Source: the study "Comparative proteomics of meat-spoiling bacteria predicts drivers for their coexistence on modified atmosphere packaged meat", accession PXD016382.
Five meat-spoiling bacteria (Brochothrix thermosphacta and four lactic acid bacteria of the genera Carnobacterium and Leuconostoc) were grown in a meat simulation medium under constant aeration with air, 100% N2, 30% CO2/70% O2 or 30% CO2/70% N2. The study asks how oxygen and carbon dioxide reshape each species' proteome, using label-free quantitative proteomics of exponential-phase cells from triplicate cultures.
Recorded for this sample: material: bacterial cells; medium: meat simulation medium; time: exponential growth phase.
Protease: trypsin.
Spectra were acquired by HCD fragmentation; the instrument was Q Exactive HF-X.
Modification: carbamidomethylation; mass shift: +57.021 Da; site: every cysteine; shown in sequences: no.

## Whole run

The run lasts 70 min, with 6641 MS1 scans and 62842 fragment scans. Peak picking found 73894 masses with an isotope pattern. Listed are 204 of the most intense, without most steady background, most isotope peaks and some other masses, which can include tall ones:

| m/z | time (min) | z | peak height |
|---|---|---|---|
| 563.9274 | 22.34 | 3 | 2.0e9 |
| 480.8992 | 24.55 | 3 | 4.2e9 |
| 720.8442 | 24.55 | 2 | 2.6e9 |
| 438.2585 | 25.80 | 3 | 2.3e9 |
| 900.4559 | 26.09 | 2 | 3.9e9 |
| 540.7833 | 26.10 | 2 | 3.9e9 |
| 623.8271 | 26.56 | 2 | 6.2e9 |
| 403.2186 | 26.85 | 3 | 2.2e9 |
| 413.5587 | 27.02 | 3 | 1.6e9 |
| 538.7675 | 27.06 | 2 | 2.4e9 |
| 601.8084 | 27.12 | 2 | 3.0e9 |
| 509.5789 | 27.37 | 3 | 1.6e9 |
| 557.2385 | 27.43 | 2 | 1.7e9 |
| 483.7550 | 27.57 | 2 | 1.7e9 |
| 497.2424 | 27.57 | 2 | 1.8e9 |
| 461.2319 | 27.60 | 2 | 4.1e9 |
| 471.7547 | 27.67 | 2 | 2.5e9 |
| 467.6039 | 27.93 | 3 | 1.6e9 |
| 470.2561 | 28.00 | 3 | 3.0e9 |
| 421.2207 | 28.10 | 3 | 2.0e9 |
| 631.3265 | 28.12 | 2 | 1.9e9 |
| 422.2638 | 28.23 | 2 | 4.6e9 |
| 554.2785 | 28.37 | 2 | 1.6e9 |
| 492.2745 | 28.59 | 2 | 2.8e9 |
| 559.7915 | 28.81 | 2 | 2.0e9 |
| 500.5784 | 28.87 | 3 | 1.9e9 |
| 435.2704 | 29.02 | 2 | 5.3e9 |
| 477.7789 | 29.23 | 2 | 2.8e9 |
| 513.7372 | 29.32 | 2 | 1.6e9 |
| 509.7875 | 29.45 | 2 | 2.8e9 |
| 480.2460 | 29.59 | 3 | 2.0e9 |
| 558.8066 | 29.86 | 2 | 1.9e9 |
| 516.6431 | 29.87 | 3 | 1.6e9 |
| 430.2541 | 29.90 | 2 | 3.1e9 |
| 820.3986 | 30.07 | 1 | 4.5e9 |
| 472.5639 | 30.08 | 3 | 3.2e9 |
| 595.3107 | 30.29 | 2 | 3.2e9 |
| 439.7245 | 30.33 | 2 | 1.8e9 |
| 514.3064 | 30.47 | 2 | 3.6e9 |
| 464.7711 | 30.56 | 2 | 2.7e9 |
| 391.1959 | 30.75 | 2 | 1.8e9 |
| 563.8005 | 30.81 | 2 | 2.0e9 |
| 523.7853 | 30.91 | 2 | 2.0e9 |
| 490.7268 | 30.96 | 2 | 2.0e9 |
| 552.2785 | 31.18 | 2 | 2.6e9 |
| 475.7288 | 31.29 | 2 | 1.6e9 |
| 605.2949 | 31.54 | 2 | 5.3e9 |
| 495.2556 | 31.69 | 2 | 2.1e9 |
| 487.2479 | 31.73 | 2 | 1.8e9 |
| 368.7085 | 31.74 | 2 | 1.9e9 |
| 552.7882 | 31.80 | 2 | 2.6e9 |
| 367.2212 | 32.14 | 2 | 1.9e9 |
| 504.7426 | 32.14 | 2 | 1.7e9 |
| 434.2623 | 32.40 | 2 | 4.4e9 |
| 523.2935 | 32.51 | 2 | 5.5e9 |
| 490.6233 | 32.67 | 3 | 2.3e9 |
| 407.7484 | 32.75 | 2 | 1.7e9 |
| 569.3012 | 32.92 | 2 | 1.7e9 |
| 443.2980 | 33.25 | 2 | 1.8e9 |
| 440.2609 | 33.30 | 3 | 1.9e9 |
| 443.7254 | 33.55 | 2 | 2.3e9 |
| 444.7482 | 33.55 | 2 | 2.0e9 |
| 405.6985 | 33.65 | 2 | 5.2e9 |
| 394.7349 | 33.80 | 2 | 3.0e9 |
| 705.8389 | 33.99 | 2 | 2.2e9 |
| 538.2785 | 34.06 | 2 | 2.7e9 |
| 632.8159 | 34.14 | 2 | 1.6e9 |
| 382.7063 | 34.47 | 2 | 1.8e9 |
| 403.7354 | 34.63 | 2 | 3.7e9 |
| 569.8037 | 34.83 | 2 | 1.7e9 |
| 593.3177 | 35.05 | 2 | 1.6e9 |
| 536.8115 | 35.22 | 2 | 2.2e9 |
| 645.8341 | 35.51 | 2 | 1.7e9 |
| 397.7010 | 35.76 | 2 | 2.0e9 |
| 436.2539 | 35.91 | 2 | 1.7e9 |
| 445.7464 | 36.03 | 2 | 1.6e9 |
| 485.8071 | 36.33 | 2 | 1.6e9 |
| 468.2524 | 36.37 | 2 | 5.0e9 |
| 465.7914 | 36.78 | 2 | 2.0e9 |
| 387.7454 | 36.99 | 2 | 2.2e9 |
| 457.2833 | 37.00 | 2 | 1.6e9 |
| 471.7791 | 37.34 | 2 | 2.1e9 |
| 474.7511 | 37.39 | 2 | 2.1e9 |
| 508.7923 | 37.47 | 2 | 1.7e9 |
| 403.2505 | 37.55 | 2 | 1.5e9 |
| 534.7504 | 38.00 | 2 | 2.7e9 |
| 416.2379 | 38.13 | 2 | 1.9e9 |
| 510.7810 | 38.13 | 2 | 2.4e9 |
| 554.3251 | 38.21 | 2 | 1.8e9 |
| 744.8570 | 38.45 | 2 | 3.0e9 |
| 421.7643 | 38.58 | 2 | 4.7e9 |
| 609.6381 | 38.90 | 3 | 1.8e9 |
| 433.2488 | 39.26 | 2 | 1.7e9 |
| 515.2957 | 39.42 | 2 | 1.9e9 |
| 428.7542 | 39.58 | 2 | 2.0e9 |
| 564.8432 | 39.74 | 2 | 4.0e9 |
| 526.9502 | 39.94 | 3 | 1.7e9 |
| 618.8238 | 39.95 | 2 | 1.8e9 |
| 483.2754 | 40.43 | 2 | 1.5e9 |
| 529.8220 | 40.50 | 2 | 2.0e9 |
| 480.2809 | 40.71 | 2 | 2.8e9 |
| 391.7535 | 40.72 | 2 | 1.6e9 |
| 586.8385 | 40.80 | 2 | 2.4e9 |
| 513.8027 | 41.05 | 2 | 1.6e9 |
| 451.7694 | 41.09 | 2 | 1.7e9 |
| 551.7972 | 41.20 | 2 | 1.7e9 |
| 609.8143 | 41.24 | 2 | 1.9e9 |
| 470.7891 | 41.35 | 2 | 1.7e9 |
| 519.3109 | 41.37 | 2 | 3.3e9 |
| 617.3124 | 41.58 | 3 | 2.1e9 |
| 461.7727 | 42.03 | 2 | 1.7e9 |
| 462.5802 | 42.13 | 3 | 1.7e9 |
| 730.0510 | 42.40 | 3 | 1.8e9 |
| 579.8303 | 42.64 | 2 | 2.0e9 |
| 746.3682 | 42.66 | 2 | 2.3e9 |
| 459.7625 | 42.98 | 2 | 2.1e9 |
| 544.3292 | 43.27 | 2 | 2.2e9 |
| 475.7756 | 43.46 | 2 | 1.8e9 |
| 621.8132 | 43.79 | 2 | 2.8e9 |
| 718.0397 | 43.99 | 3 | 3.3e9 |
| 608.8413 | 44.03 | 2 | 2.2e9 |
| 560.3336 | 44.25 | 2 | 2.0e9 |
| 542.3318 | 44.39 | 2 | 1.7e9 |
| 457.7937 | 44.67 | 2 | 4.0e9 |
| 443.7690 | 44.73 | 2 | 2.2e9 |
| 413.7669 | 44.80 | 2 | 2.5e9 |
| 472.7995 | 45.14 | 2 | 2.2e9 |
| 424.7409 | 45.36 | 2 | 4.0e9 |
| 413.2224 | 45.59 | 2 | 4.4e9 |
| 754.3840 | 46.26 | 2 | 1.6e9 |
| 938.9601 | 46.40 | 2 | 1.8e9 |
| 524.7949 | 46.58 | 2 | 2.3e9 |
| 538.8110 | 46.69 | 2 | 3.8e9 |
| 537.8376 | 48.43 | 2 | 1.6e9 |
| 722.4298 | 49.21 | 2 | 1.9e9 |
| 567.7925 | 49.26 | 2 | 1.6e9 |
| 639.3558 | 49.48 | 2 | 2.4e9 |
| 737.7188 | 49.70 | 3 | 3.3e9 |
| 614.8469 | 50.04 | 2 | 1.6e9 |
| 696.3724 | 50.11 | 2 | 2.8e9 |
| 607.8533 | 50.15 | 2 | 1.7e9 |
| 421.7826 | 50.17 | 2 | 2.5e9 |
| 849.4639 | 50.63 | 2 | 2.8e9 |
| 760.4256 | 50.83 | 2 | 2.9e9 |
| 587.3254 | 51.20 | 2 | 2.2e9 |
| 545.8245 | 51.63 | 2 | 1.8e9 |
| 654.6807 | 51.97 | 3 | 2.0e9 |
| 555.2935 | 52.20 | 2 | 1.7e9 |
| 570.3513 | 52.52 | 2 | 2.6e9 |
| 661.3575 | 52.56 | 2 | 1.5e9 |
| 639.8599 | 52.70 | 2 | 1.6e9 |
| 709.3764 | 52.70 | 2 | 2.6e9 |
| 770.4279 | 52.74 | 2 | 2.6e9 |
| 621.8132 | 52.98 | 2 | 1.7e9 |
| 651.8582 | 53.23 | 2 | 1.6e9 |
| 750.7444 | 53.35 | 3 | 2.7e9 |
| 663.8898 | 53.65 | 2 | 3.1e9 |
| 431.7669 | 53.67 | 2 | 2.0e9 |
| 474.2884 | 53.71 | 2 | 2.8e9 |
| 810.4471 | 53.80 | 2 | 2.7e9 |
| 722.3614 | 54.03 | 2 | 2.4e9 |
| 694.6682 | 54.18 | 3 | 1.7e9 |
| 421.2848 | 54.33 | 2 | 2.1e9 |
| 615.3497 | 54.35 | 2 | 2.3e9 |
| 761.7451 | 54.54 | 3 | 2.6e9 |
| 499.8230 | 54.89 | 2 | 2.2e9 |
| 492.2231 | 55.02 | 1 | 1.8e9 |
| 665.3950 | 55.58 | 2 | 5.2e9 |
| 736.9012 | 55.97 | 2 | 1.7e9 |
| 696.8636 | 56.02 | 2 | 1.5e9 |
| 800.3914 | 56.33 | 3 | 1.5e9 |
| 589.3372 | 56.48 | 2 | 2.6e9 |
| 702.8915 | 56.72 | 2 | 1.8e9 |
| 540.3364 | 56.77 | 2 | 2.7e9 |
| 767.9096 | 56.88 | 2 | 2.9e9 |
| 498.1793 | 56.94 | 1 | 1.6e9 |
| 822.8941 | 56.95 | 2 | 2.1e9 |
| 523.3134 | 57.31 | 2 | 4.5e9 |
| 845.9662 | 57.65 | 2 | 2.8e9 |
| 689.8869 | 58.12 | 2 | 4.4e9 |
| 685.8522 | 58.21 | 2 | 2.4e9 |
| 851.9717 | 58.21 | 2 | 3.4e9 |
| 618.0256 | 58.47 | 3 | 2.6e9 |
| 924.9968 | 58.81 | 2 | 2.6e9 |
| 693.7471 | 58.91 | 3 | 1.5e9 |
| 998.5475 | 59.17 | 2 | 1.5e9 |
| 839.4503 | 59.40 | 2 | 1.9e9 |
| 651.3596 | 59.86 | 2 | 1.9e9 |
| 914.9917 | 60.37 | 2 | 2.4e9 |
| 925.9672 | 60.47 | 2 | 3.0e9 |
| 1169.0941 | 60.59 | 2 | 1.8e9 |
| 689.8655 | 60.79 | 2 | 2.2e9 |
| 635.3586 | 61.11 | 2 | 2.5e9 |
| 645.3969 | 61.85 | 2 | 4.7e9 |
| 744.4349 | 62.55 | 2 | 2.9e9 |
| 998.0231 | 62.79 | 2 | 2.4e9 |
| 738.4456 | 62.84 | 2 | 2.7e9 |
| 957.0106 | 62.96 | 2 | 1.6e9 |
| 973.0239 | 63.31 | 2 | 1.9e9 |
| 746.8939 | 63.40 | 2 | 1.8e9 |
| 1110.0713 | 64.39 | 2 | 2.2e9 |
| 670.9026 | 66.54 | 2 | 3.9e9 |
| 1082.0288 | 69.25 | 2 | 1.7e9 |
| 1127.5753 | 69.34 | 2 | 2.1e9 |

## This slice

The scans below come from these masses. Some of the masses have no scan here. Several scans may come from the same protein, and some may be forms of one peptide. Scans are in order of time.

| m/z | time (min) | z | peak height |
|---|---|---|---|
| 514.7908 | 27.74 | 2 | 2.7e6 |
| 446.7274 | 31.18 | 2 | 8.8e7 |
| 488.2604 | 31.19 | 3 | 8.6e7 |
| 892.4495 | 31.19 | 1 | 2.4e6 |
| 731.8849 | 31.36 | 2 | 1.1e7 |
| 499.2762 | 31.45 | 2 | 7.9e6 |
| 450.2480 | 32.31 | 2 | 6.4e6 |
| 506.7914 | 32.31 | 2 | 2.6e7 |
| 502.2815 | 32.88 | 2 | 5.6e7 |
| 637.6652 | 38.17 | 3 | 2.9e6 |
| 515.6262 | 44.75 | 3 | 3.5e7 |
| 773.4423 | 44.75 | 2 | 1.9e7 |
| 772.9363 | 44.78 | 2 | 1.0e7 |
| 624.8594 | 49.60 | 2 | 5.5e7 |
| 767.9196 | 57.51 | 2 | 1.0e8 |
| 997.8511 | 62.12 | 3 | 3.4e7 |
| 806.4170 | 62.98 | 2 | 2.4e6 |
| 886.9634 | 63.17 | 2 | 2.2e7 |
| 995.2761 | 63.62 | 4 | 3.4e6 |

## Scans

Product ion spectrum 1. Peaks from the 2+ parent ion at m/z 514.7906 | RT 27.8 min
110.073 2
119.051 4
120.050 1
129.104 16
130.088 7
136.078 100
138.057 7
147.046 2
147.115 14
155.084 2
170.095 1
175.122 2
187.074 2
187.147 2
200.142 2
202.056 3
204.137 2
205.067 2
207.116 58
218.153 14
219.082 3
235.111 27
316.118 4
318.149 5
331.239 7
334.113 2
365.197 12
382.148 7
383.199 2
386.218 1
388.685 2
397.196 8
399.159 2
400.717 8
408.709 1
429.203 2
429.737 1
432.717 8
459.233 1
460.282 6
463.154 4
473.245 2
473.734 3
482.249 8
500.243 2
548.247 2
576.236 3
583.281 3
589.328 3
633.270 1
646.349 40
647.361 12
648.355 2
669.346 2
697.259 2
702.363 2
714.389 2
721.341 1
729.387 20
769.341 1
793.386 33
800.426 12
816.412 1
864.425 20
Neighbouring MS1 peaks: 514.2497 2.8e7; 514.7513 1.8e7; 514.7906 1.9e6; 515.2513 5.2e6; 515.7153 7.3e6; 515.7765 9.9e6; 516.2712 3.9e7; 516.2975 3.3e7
Peaks accounted for: 110.073 -> Imm-H, 130.088 -> y1-17, 147.115 -> y1, 204.137 -> y2, 386.218 -> y7^2, 429.737 -> y8^2, 432.717 -> b9-18^2, 864.425 -> b9-18
Putative peptide: LGSHVAM(ox)IGK
Confidence: 0.55
Next best: NLATKHESK with an M+1 precursor (0.05); none of these (0.40)
More than one peptide fits the precursor and some of the fragments.

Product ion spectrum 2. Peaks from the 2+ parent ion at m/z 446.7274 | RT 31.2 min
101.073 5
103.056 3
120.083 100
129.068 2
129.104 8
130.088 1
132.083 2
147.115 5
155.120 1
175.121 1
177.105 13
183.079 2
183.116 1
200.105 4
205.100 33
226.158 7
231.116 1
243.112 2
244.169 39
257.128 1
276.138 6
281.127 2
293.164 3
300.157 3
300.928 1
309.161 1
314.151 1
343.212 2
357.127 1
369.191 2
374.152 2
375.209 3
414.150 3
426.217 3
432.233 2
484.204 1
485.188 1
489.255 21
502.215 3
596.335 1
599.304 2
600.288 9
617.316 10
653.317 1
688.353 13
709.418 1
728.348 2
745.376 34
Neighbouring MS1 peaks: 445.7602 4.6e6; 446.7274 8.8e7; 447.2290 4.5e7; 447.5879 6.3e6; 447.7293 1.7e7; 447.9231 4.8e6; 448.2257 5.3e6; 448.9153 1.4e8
Peaks accounted for: 101.073 -> Imm-Q, 120.083 -> Imm-F, 129.068 -> int. GA, 129.104 -> y1-18, 130.088 -> y1-17, 147.115 -> y1, 177.105 -> a2, 200.105 -> int. AQ, 205.100 -> b2, 226.158 -> y2-18, 243.112 -> int. QGG, 244.169 -> y2, 257.128 -> int. GAQ, 276.138 -> b3, 309.161 -> y6^2, 314.151 -> int. GAQG, 374.152 -> int. QGGM, 375.209 -> y3, 432.233 -> y4, 489.255 -> y5, 600.288 -> y6-17, 617.316 -> y6, 688.353 -> y7, 728.348 -> y8-17, 745.376 -> y8
Putative peptide: FGAQGGMPK
Confidence: 0.99

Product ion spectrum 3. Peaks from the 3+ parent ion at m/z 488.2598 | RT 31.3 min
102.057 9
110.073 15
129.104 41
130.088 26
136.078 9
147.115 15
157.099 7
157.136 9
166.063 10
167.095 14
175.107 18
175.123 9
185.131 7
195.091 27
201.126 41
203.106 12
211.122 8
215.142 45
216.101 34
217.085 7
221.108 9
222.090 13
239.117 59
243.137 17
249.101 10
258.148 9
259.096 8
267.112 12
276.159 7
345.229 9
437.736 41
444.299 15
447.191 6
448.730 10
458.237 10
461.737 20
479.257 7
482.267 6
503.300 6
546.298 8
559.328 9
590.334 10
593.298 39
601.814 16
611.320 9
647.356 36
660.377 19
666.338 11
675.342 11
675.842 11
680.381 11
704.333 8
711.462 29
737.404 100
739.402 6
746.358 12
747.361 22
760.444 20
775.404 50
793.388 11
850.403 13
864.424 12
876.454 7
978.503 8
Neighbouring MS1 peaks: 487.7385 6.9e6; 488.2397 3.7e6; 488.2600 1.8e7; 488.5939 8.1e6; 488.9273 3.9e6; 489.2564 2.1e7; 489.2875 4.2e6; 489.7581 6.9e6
Peaks accounted for: 102.057 -> Imm-E, 129.104 -> y1-18, 130.088 -> y1-17, 136.078 -> Imm-Y, 147.115 -> y1, 215.142 -> a2, 243.137 -> b2, 258.148 -> y2-18, 276.159 -> y2, 447.191 -> int. PGYE, 546.298 -> y9^2, 593.298 -> y5, 601.814 -> y10-18^2, 666.338 -> y11-18^2, 675.342 -> y11^2, 675.842 -> y11^2 13C, 704.333 -> y6-17, 850.403 -> y7, 978.503 -> y8
Putative peptide: LEELKEQPGYEK
Confidence: 0.99

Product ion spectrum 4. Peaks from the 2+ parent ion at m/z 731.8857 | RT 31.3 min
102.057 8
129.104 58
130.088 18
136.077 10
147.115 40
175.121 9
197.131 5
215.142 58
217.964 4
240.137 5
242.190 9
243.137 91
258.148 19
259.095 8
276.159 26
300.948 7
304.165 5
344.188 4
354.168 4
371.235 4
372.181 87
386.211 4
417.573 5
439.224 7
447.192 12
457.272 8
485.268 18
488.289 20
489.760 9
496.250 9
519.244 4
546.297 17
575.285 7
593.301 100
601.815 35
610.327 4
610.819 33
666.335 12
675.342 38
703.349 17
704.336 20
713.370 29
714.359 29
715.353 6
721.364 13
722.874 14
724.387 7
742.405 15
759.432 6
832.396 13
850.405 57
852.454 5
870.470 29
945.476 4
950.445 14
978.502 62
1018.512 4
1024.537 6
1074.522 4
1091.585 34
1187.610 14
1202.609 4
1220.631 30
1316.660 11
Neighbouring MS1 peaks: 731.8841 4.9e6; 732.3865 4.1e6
The same neutral mass as scan 3, in a different charge state and at about the same time. The peaks in common include scan 3's b2, y1, y2, y5, y7, y8, y9^2 and y11^2.
Peaks accounted for: 102.057 -> Imm-E, 129.104 -> y1-18, 130.088 -> y1-17, 136.077 -> Imm-Y, 147.115 -> y1, 215.142 -> a2, 242.190 -> int. LK, 243.137 -> b2, 258.148 -> y2-18, 259.095 -> int. EE, 276.159 -> y2, 344.188 -> a3, 354.168 -> b3-18, 371.235 -> int. ELK, 372.181 -> b3, 386.211 -> int. KEQ, 439.224 -> y3, 447.192 -> int. PGYE, 457.272 -> a4, 485.268 -> b4, 489.760 -> y8^2, 496.250 -> y4, 546.297 -> y9^2, 575.285 -> y5-18, 593.301 -> y5, 601.815 -> y10-18^2, 610.819 -> y10^2, 666.335 -> y11-18^2, 675.342 -> y11^2, 703.349 -> y6-18, 704.336 -> y6-17, 721.364 -> y6, 722.874 -> p-18^2, 742.405 -> b6, 832.396 -> y7-18, 850.405 -> y7, 852.454 -> b7-18, 870.470 -> b7, 978.502 -> y8, 1024.537 -> b9, 1091.585 -> y9, 1187.610 -> b10, 1220.631 -> y10, 1316.660 -> b11
Putative peptide: LEELKEQPGYEK
Confidence: 0.99

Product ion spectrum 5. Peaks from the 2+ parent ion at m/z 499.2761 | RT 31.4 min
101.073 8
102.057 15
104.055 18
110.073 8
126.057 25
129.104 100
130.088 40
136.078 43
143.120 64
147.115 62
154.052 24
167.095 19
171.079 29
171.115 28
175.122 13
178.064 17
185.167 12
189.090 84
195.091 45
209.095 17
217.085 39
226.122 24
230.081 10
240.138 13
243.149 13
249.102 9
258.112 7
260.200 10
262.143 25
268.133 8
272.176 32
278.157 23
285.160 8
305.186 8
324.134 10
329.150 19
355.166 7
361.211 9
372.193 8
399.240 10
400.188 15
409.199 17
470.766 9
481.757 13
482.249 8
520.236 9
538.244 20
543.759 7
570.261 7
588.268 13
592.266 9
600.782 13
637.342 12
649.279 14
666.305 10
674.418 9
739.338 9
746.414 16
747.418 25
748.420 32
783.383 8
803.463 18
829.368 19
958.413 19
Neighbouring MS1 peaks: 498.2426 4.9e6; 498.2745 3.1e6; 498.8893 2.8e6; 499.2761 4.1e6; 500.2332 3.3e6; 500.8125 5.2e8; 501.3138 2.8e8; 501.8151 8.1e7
Peaks accounted for: 102.057 -> Imm-E, 110.073 -> Imm-H, 129.104 -> y1-18, 130.088 -> y1-17, 147.115 -> y1, 167.095 -> a2, 195.091 -> b2, 262.143 -> y2, 324.134 -> b3, 361.211 -> y3, 470.766 -> y8^2, 637.342 -> b6, 674.418 -> y6, 803.463 -> y7
Putative peptide: GHESLLVDK
Confidence: 0.99

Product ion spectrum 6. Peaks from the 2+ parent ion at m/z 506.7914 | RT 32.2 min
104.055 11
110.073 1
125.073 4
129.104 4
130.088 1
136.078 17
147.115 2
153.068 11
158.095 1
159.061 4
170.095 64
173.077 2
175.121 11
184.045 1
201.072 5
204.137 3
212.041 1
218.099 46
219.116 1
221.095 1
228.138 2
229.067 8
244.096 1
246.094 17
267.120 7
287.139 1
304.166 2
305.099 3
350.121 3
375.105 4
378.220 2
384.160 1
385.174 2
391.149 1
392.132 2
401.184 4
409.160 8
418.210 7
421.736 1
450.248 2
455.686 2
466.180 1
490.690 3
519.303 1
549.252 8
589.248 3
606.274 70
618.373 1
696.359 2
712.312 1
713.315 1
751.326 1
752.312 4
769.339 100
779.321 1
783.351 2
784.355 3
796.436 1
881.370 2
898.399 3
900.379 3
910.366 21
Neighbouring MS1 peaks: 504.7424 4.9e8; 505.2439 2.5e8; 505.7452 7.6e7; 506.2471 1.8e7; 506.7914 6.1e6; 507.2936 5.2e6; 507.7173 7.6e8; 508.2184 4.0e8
Peaks accounted for: 104.055 -> Imm-M, 110.073 -> Imm-H, 129.104 -> y1-18, 130.088 -> y1-17, 147.115 -> y1, 204.137 -> y2, 378.220 -> y7^2, 421.736 -> y8^2, 450.248 -> y9^2, 519.303 -> y5, 618.373 -> y6, 696.359 -> b7
Putative peptide: LGSHVAMIGK
Confidence: 0.90
Likely interfering peptide: NMYGMNER (2+, m/z 507.72): 175.121 -> y1, 246.094 -> b2, 304.166 -> y2, 409.160 -> b3, 418.210 -> y3, 466.180 -> b4, 549.252 -> y4, 606.274 -> y5, 769.339 -> y6, 900.379 -> y7

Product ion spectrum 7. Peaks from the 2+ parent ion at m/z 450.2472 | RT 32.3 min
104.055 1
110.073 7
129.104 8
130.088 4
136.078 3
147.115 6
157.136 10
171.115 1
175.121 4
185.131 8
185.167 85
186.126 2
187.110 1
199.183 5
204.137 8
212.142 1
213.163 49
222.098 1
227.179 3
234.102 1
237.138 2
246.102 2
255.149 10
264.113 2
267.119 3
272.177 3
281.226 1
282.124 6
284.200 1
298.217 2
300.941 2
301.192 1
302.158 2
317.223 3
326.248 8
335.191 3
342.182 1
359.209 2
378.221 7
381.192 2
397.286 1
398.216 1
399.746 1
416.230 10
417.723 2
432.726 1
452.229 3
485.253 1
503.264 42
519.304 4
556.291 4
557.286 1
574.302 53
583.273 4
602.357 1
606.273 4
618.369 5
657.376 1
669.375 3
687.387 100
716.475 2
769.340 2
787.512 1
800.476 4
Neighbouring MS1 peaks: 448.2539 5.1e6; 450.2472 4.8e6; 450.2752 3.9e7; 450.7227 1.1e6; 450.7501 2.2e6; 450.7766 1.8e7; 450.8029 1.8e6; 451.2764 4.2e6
Against scan 6, this peptide measures about 113.09 Da lighter. The two peak together, so the shorter may have broken off the longer in the ion source. Recurring here: scan 6's y1, y2, y5, y6 and y7^2. Moved by the same mass: that scan's b7 to 583.273 (b6 here).
Peaks accounted for: 104.055 -> Imm-M, 110.073 -> Imm-H, 129.104 -> y1-18, 130.088 -> y1-17, 147.115 -> y1, 186.126 -> y2-18, 187.110 -> y2-17, 204.137 -> y2, 264.113 -> b3-18, 282.124 -> b3, 317.223 -> y3, 378.221 -> y7^2, 381.192 -> b4, 452.229 -> b5, 519.304 -> y5, 583.273 -> b6, 618.369 -> y6
Putative peptide: GSHVAMIGK
Confidence: 0.90

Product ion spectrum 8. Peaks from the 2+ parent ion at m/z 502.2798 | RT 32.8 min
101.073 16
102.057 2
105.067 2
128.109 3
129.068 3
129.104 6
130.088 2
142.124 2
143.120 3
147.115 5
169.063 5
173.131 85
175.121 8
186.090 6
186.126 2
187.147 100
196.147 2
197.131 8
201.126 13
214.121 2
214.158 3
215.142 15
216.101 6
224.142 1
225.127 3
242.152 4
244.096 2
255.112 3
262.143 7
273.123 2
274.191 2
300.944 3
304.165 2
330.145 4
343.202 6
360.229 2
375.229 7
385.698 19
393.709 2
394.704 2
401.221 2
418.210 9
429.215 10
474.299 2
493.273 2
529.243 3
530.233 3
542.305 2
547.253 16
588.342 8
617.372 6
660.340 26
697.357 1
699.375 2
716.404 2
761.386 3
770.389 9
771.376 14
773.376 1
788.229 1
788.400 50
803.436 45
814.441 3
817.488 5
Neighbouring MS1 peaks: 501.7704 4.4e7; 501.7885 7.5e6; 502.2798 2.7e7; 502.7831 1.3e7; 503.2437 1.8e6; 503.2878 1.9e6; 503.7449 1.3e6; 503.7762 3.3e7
Peaks accounted for: 101.073 -> Imm-Q, 129.104 -> y1-18, 130.088 -> y1-17, 147.115 -> y1, 173.131 -> a2, 201.126 -> b2, 262.143 -> y2, 330.145 -> int. SQN, 375.229 -> y3, 393.709 -> y7-17^2, 429.215 -> int. SQNV, 474.299 -> y4, 493.273 -> p-18^2, 588.342 -> y5, 699.375 -> y6-17, 716.404 -> y6, 803.436 -> y7
Putative peptide: SISQNVIDK
Confidence: 0.99
Likely interfering peptide: GQSIGTVNVK (2+, m/z 501.79): 186.090 -> b2, 273.123 -> b3, 360.229 -> y3, 617.372 -> y6, 817.488 -> y8

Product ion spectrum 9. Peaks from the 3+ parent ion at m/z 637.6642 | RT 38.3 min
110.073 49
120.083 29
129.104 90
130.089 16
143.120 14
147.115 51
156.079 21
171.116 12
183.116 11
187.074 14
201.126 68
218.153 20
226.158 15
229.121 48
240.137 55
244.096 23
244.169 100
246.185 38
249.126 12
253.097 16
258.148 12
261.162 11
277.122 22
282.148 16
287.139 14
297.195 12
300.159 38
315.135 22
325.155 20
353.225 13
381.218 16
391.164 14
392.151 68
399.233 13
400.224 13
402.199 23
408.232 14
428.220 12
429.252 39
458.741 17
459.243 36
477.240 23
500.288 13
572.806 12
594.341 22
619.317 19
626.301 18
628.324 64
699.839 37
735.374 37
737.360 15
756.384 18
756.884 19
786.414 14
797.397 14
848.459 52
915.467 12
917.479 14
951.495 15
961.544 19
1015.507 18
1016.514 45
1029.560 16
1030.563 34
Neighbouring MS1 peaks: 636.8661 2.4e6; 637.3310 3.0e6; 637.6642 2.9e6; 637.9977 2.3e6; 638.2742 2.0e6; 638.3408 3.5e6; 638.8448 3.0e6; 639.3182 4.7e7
Peaks accounted for: 110.073 -> Imm-H, 120.083 -> Imm-F, 129.104 -> y1-18, 130.089 -> y1-17, 147.115 -> y1, 201.126 -> a2, 218.153 -> y2, 229.121 -> b2, 240.137 -> int. AAP, 282.148 -> b3-18, 300.159 -> b3, 381.218 -> b4-18, 399.233 -> b4, 429.252 -> y4, 500.288 -> y5, 626.301 -> y13^2, 699.839 -> y14^2, 756.384 -> y15^2, 756.884 -> y15^2 13C, 797.397 -> y16-17^2
Putative peptide: EVAVIFNNNSGGHAAPNAK with an M+1 precursor
Confidence: 0.99

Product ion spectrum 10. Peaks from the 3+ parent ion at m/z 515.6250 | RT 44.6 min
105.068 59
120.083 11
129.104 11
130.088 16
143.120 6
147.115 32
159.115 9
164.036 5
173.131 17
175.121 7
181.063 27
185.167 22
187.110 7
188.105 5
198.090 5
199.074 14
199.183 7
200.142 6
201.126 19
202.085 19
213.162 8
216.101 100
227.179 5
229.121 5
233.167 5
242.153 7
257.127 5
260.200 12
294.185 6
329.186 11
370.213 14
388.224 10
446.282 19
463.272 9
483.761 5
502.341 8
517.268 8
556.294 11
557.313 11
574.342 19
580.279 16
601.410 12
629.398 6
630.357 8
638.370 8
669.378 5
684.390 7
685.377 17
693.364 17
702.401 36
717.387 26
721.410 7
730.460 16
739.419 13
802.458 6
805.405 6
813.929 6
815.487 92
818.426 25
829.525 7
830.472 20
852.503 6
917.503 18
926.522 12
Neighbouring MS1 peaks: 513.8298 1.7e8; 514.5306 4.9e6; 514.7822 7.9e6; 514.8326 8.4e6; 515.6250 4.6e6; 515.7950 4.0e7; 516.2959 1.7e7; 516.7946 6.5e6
Peaks accounted for: 120.083 -> Imm-F, 129.104 -> y1-18, 130.088 -> y1-17, 147.115 -> y1, 294.185 -> y2, 370.213 -> b7^2, 580.279 -> y5, 638.370 -> b6, 693.364 -> y6, 721.410 -> b7-18, 739.419 -> b7, 852.503 -> b8
Putative peptide: RPVVGETIIGNDFK
Confidence: 0.90

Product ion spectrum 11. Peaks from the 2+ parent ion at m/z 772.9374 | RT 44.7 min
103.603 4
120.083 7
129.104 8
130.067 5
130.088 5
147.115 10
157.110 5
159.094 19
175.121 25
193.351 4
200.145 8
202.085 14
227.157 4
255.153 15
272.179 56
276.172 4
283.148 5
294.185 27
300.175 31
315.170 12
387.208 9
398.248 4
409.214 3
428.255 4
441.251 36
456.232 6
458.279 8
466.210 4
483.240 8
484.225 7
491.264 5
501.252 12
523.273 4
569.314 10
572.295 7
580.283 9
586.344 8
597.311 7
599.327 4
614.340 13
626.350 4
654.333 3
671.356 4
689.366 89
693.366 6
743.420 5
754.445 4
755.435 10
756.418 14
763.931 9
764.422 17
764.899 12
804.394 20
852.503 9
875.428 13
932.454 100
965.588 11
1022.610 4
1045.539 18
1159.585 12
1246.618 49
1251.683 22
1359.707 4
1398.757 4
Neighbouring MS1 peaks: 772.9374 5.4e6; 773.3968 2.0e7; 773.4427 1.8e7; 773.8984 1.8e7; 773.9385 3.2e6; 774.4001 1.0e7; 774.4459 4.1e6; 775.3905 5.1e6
Same neutral mass as scan 10, at another charge and at about the same time. Recurring here: scan 10's b8, y1, y2, y5 and y6.
Peaks accounted for: 120.083 -> Imm-F, 129.104 -> y1-18, 130.088 -> y1-17, 147.115 -> y1, 294.185 -> y2, 409.214 -> y3, 580.283 -> y5, 626.350 -> b12^2, 693.366 -> y6, 763.931 -> p-18^2, 764.422 -> p-17^2, 852.503 -> b8, 965.588 -> b9, 1022.610 -> b10, 1251.683 -> b12, 1398.757 -> b13
Putative peptide: RPVVGETIIGNDFK
Confidence: 0.90
Likely interfering peptide: WLSNIGADPTGGTTR (2+, m/z 773.40): 175.121 -> y1, 276.172 -> y2, 300.175 -> b2, 387.208 -> b3, 491.264 -> y5, 501.252 -> b4, 614.340 -> b5, 671.356 -> b6, 689.366 -> y7, 804.394 -> y8, 875.428 -> y9, 932.454 -> y10, 1045.539 -> y11, 1159.585 -> y12, 1246.618 -> y13, 1359.707 -> y14

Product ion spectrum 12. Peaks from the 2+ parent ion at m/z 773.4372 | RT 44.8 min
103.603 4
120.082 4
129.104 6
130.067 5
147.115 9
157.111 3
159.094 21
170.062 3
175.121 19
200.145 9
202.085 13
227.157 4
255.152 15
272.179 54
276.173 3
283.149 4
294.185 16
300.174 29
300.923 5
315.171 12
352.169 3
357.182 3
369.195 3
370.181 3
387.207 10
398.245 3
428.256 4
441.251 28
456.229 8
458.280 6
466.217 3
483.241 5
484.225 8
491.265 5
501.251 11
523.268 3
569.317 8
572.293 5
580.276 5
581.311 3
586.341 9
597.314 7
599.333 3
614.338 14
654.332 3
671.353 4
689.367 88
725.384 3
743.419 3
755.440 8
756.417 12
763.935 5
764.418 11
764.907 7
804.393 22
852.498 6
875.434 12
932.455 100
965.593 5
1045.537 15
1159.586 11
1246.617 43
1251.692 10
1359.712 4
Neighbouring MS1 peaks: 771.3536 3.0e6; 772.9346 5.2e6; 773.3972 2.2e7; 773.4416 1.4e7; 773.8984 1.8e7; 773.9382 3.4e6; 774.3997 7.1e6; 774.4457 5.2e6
Peaks accounted for: 120.082 -> Imm-F, 129.104 -> y1-18, 147.115 -> y1, 276.173 -> y2-18, 294.185 -> y2, 523.268 -> y4, 580.276 -> y5, 763.935 -> p-18^2, 764.418 -> p-17^2, 852.498 -> b8, 965.593 -> b9, 1251.692 -> b12
Putative peptide: RPVVGETIIGNDFK with an M+1 precursor
Confidence: 0.60
Next best: none of these (0.40)

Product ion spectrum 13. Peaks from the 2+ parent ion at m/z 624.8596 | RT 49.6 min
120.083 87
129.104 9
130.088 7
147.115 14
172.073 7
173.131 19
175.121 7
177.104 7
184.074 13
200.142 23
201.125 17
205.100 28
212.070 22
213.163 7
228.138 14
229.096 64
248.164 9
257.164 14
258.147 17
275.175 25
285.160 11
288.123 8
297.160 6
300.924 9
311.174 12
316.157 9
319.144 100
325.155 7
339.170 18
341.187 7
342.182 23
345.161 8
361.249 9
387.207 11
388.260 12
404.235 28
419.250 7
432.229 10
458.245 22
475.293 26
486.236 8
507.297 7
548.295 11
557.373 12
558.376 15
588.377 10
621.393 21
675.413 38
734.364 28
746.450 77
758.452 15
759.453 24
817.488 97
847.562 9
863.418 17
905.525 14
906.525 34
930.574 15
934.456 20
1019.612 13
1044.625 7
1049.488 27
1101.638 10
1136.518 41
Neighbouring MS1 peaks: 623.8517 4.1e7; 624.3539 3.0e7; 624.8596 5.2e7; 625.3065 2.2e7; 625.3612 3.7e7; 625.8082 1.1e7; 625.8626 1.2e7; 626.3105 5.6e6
Peaks accounted for: 120.083 -> Imm-F, 129.104 -> y1-18, 130.088 -> y1-17, 147.115 -> y1, 172.073 -> int. GN, 177.104 -> a2, 200.142 -> int. NL-28, 205.100 -> b2, 228.138 -> int. NL, 257.164 -> y2-18, 258.147 -> y2-17, 275.175 -> y2, 285.160 -> int. GNL, 319.144 -> b3, 388.260 -> y3, 404.235 -> a4, 432.229 -> b4, 475.293 -> y4, 486.236 -> b5-17, 588.377 -> y5, 675.413 -> y6, 746.450 -> y7, 817.488 -> y8, 930.574 -> y9, 1044.625 -> y10, 1101.638 -> y11
Putative peptide: FGNLAASLSIQK
Confidence: 0.99
Likely interfering peptide: ISDAEWEIMR (2+, m/z 625.31): 175.121 -> y1, 201.125 -> b2, 316.157 -> b3, 419.250 -> y3, 548.295 -> y4, 863.418 -> y6, 934.456 -> y7, 1049.488 -> y8, 1136.518 -> y9

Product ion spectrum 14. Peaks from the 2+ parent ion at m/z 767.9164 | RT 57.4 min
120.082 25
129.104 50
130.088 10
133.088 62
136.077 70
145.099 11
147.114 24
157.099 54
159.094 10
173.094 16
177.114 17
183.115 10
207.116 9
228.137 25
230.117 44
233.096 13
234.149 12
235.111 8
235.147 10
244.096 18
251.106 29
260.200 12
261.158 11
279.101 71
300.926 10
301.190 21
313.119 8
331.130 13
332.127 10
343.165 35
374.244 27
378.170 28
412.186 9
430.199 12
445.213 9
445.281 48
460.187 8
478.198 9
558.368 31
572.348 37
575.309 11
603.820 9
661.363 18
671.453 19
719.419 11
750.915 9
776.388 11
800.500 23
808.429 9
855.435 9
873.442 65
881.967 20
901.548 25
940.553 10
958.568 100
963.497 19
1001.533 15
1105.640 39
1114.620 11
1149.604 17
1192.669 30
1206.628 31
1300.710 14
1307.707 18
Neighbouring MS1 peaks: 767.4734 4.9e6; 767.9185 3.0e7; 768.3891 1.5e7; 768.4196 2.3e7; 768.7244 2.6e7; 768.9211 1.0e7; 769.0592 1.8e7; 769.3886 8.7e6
Peaks accounted for: 120.082 -> Imm-F, 129.104 -> a2, 130.088 -> y1-17, 147.114 -> y1, 157.099 -> b2, 207.116 -> int. SF-28, 228.137 -> b3, 235.111 -> int. SF, 244.096 -> int. GAD, 260.200 -> y2, 331.130 -> int. GADS, 343.165 -> b4, 374.244 -> y3, 412.186 -> b5-18, 430.199 -> b5, 445.281 -> y4, 558.368 -> y5, 671.453 -> y6, 800.500 -> y7, 901.548 -> y8, 940.553 -> y9-18, 958.568 -> y9, 1105.640 -> y10, 1192.669 -> y11, 1307.707 -> y12
Putative peptide: VGADSFGTEIIANLK
Confidence: 0.99
Likely interfering peptide: TAGVGPADFFPTLNK (2+, m/z 767.91): 173.094 -> b2, 230.117 -> b3, 261.158 -> y2, 572.348 -> y5, 719.419 -> y6, 1149.604 -> y10, 1206.628 -> y11

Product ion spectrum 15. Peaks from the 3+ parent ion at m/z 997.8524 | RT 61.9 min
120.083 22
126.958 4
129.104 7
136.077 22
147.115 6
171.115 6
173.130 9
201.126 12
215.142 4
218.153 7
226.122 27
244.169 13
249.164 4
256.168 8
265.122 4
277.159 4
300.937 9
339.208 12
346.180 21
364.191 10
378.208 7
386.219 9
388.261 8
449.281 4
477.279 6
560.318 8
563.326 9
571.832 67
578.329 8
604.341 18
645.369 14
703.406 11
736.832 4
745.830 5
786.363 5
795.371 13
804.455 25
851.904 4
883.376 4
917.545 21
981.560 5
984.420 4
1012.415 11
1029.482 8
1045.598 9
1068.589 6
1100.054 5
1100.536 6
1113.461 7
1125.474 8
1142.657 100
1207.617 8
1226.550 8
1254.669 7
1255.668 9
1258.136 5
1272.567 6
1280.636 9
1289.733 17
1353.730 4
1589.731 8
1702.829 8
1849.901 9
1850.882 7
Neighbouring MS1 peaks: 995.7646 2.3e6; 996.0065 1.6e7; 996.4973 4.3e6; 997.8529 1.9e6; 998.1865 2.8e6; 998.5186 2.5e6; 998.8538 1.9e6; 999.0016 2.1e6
Peaks accounted for: 120.083 -> Imm-F, 129.104 -> y1-18, 136.077 -> Imm-Y, 147.115 -> y1, 171.115 -> int. GL, 173.130 -> a2, 201.126 -> b2, 215.142 -> int. LT, 218.153 -> y2, 226.122 -> int. PQ, 249.164 -> int. YL-28, 265.122 -> int. TY, 277.159 -> int. YL, 339.208 -> int. PQL, 346.180 -> b3-18, 364.191 -> b3, 378.208 -> int. TYL, 388.261 -> y4, 449.281 -> a4, 477.279 -> b4, 560.318 -> b5-18, 563.326 -> y11-17^2, 571.832 -> y11^2, 578.329 -> b5, 604.341 -> y6, 645.369 -> y12^2, 703.406 -> y7, 786.363 -> b13-18^2, 795.371 -> b13^2, 804.455 -> y8, 851.904 -> b14^2, 917.545 -> y9, 1029.482 -> b17-17^2, 1045.598 -> y10, 1142.657 -> y11, 1207.617 -> y21^2, 1258.136 -> y22^2, 1289.733 -> y12, 1589.731 -> b13, 1702.829 -> b14, 1849.901 -> b15
Putative peptide: VTYLTPNEHEFEELFPQLTVSEGLAK
Confidence: 0.99

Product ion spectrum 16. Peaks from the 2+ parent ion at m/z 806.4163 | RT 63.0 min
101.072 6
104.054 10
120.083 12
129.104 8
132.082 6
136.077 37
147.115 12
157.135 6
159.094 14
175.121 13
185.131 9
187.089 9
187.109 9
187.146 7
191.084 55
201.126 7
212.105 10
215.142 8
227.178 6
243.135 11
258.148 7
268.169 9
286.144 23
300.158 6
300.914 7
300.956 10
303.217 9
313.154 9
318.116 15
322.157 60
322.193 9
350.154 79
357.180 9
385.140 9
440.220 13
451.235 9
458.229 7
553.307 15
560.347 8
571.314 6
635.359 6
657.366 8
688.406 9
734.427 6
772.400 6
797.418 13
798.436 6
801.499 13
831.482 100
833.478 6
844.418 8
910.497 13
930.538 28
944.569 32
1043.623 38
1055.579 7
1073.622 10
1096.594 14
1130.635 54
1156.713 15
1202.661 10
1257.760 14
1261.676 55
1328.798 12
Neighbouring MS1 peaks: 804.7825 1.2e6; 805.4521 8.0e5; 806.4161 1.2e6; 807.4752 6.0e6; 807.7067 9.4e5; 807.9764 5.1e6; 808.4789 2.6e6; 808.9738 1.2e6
Peaks accounted for: 104.054 -> Imm-M, 120.083 -> Imm-F, 136.077 -> Imm-Y, 157.135 -> int. AI-28, 159.094 -> Imm-W, 175.121 -> y1, 185.131 -> int. AI, 215.142 -> int. EL-28, 243.135 -> int. EL, 268.169 -> int. PVA, 300.158 -> int. GEL, 318.116 -> int. MGE, 322.157 -> a2, 322.193 -> y2, 350.154 -> b2, 451.235 -> y3, 635.359 -> y5, 657.366 -> int. PVAIEF, 734.427 -> y6, 831.482 -> y7, 944.569 -> y8, 1073.622 -> y9, 1130.635 -> y10, 1261.676 -> y11
Putative peptide: YWMGELPVAIEFR with an M+1 precursor
Confidence: 0.99

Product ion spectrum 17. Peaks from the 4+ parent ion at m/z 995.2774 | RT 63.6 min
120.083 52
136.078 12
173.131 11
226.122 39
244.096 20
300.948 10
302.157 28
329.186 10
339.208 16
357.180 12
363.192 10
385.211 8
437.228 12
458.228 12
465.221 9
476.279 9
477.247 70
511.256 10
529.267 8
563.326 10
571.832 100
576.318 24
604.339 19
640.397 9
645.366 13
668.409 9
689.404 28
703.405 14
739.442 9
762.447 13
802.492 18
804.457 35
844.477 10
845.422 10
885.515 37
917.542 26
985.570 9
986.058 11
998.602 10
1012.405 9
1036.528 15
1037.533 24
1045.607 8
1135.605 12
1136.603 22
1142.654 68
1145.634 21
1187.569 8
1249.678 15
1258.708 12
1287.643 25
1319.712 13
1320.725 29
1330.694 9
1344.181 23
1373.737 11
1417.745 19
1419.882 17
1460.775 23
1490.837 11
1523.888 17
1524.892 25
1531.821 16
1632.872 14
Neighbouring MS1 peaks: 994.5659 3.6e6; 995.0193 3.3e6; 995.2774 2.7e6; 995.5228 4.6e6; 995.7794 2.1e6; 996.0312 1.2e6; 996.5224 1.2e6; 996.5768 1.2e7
Peaks accounted for: 120.083 -> Imm-F, 136.078 -> Imm-Y, 173.131 -> a2, 329.186 -> int. ISQ, 339.208 -> int. PQL, 563.326 -> y11-17^2, 571.832 -> y11^2, 604.339 -> y6, 645.366 -> y12^2, 703.405 -> y7, 804.457 -> y8, 917.542 -> y9, 1037.533 -> y18^2, 1045.607 -> y10, 1142.654 -> y11, 1287.643 -> b22^2, 1344.181 -> b23^2
Putative peptide: SISQNVIDKVTYLTPNEHEFEELFPQLTVSEGLAK with an M+2 precursor
Confidence: 0.90

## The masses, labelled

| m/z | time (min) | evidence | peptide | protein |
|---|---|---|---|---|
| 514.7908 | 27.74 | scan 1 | LGSHVAM(ox)IGK (uncertain) | rbsK, if the peptide is right |
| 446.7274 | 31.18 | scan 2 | FGAQGGMPK | rbsK |
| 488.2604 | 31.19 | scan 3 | LEELKEQPGYEK | rbsK |
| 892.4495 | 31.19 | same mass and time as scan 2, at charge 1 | FGAQGGMPK | rbsK |
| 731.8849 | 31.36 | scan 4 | LEELKEQPGYEK | rbsK |
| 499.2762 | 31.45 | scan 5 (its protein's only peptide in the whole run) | GHESLLVDK | DUF72 domain-containing protein (A0AAW9JUH2) (rests on one peptide) |
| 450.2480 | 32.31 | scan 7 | GSHVAMIGK | rbsK |
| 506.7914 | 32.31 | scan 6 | LGSHVAMIGK | rbsK |
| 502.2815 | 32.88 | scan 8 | SISQNVIDK | rbsK |
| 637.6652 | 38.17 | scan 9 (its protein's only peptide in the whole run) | EVAVIFNNNSGGHAAPNAK with an M+1 precursor | DUF72 domain-containing protein (A0AAW9JUH2) (rests on one peptide) |
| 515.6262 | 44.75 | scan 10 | RPVVGETIIGNDFK | rbsK |
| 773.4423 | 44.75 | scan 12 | RPVVGETIIGNDFK with an M+1 precursor (uncertain) | rbsK, if the peptide is right |
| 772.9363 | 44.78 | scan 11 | RPVVGETIIGNDFK | rbsK |
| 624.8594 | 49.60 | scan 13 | FGNLAASLSIQK | rbsK |
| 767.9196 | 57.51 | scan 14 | VGADSFGTEIIANLK | rbsK |
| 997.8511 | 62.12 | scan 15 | VTYLTPNEHEFEELFPQLTVSEGLAK | rbsK |
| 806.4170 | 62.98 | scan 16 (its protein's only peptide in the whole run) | YWMGELPVAIEFR with an M+1 precursor | DUF72 domain-containing protein (A0AAW9JUH2) (rests on one peptide) |
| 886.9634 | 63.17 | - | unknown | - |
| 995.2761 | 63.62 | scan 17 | SISQNVIDKVTYLTPNEHEFEELFPQLTVSEGLAK with an M+2 precursor | rbsK |

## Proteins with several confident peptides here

- Scans 2, 3, 4, 6, 7, 8, 10, 11, 13, 14, 15 and 17: 10 peptides of Ribokinase (rbsK, A0AAW9K6Q3). These scans cover residues 21-34, 51-75, 168-202 and 264-296 of its 301 residues. Scans 1 and 12 may belong here too.
- Scans 5, 9 and 16: 3 peptides of DUF72 domain-containing protein (RAK27_11230, A0AAW9JUH2). These scans cover residues 11-19, 128-140 and 239-257 of its 280 residues.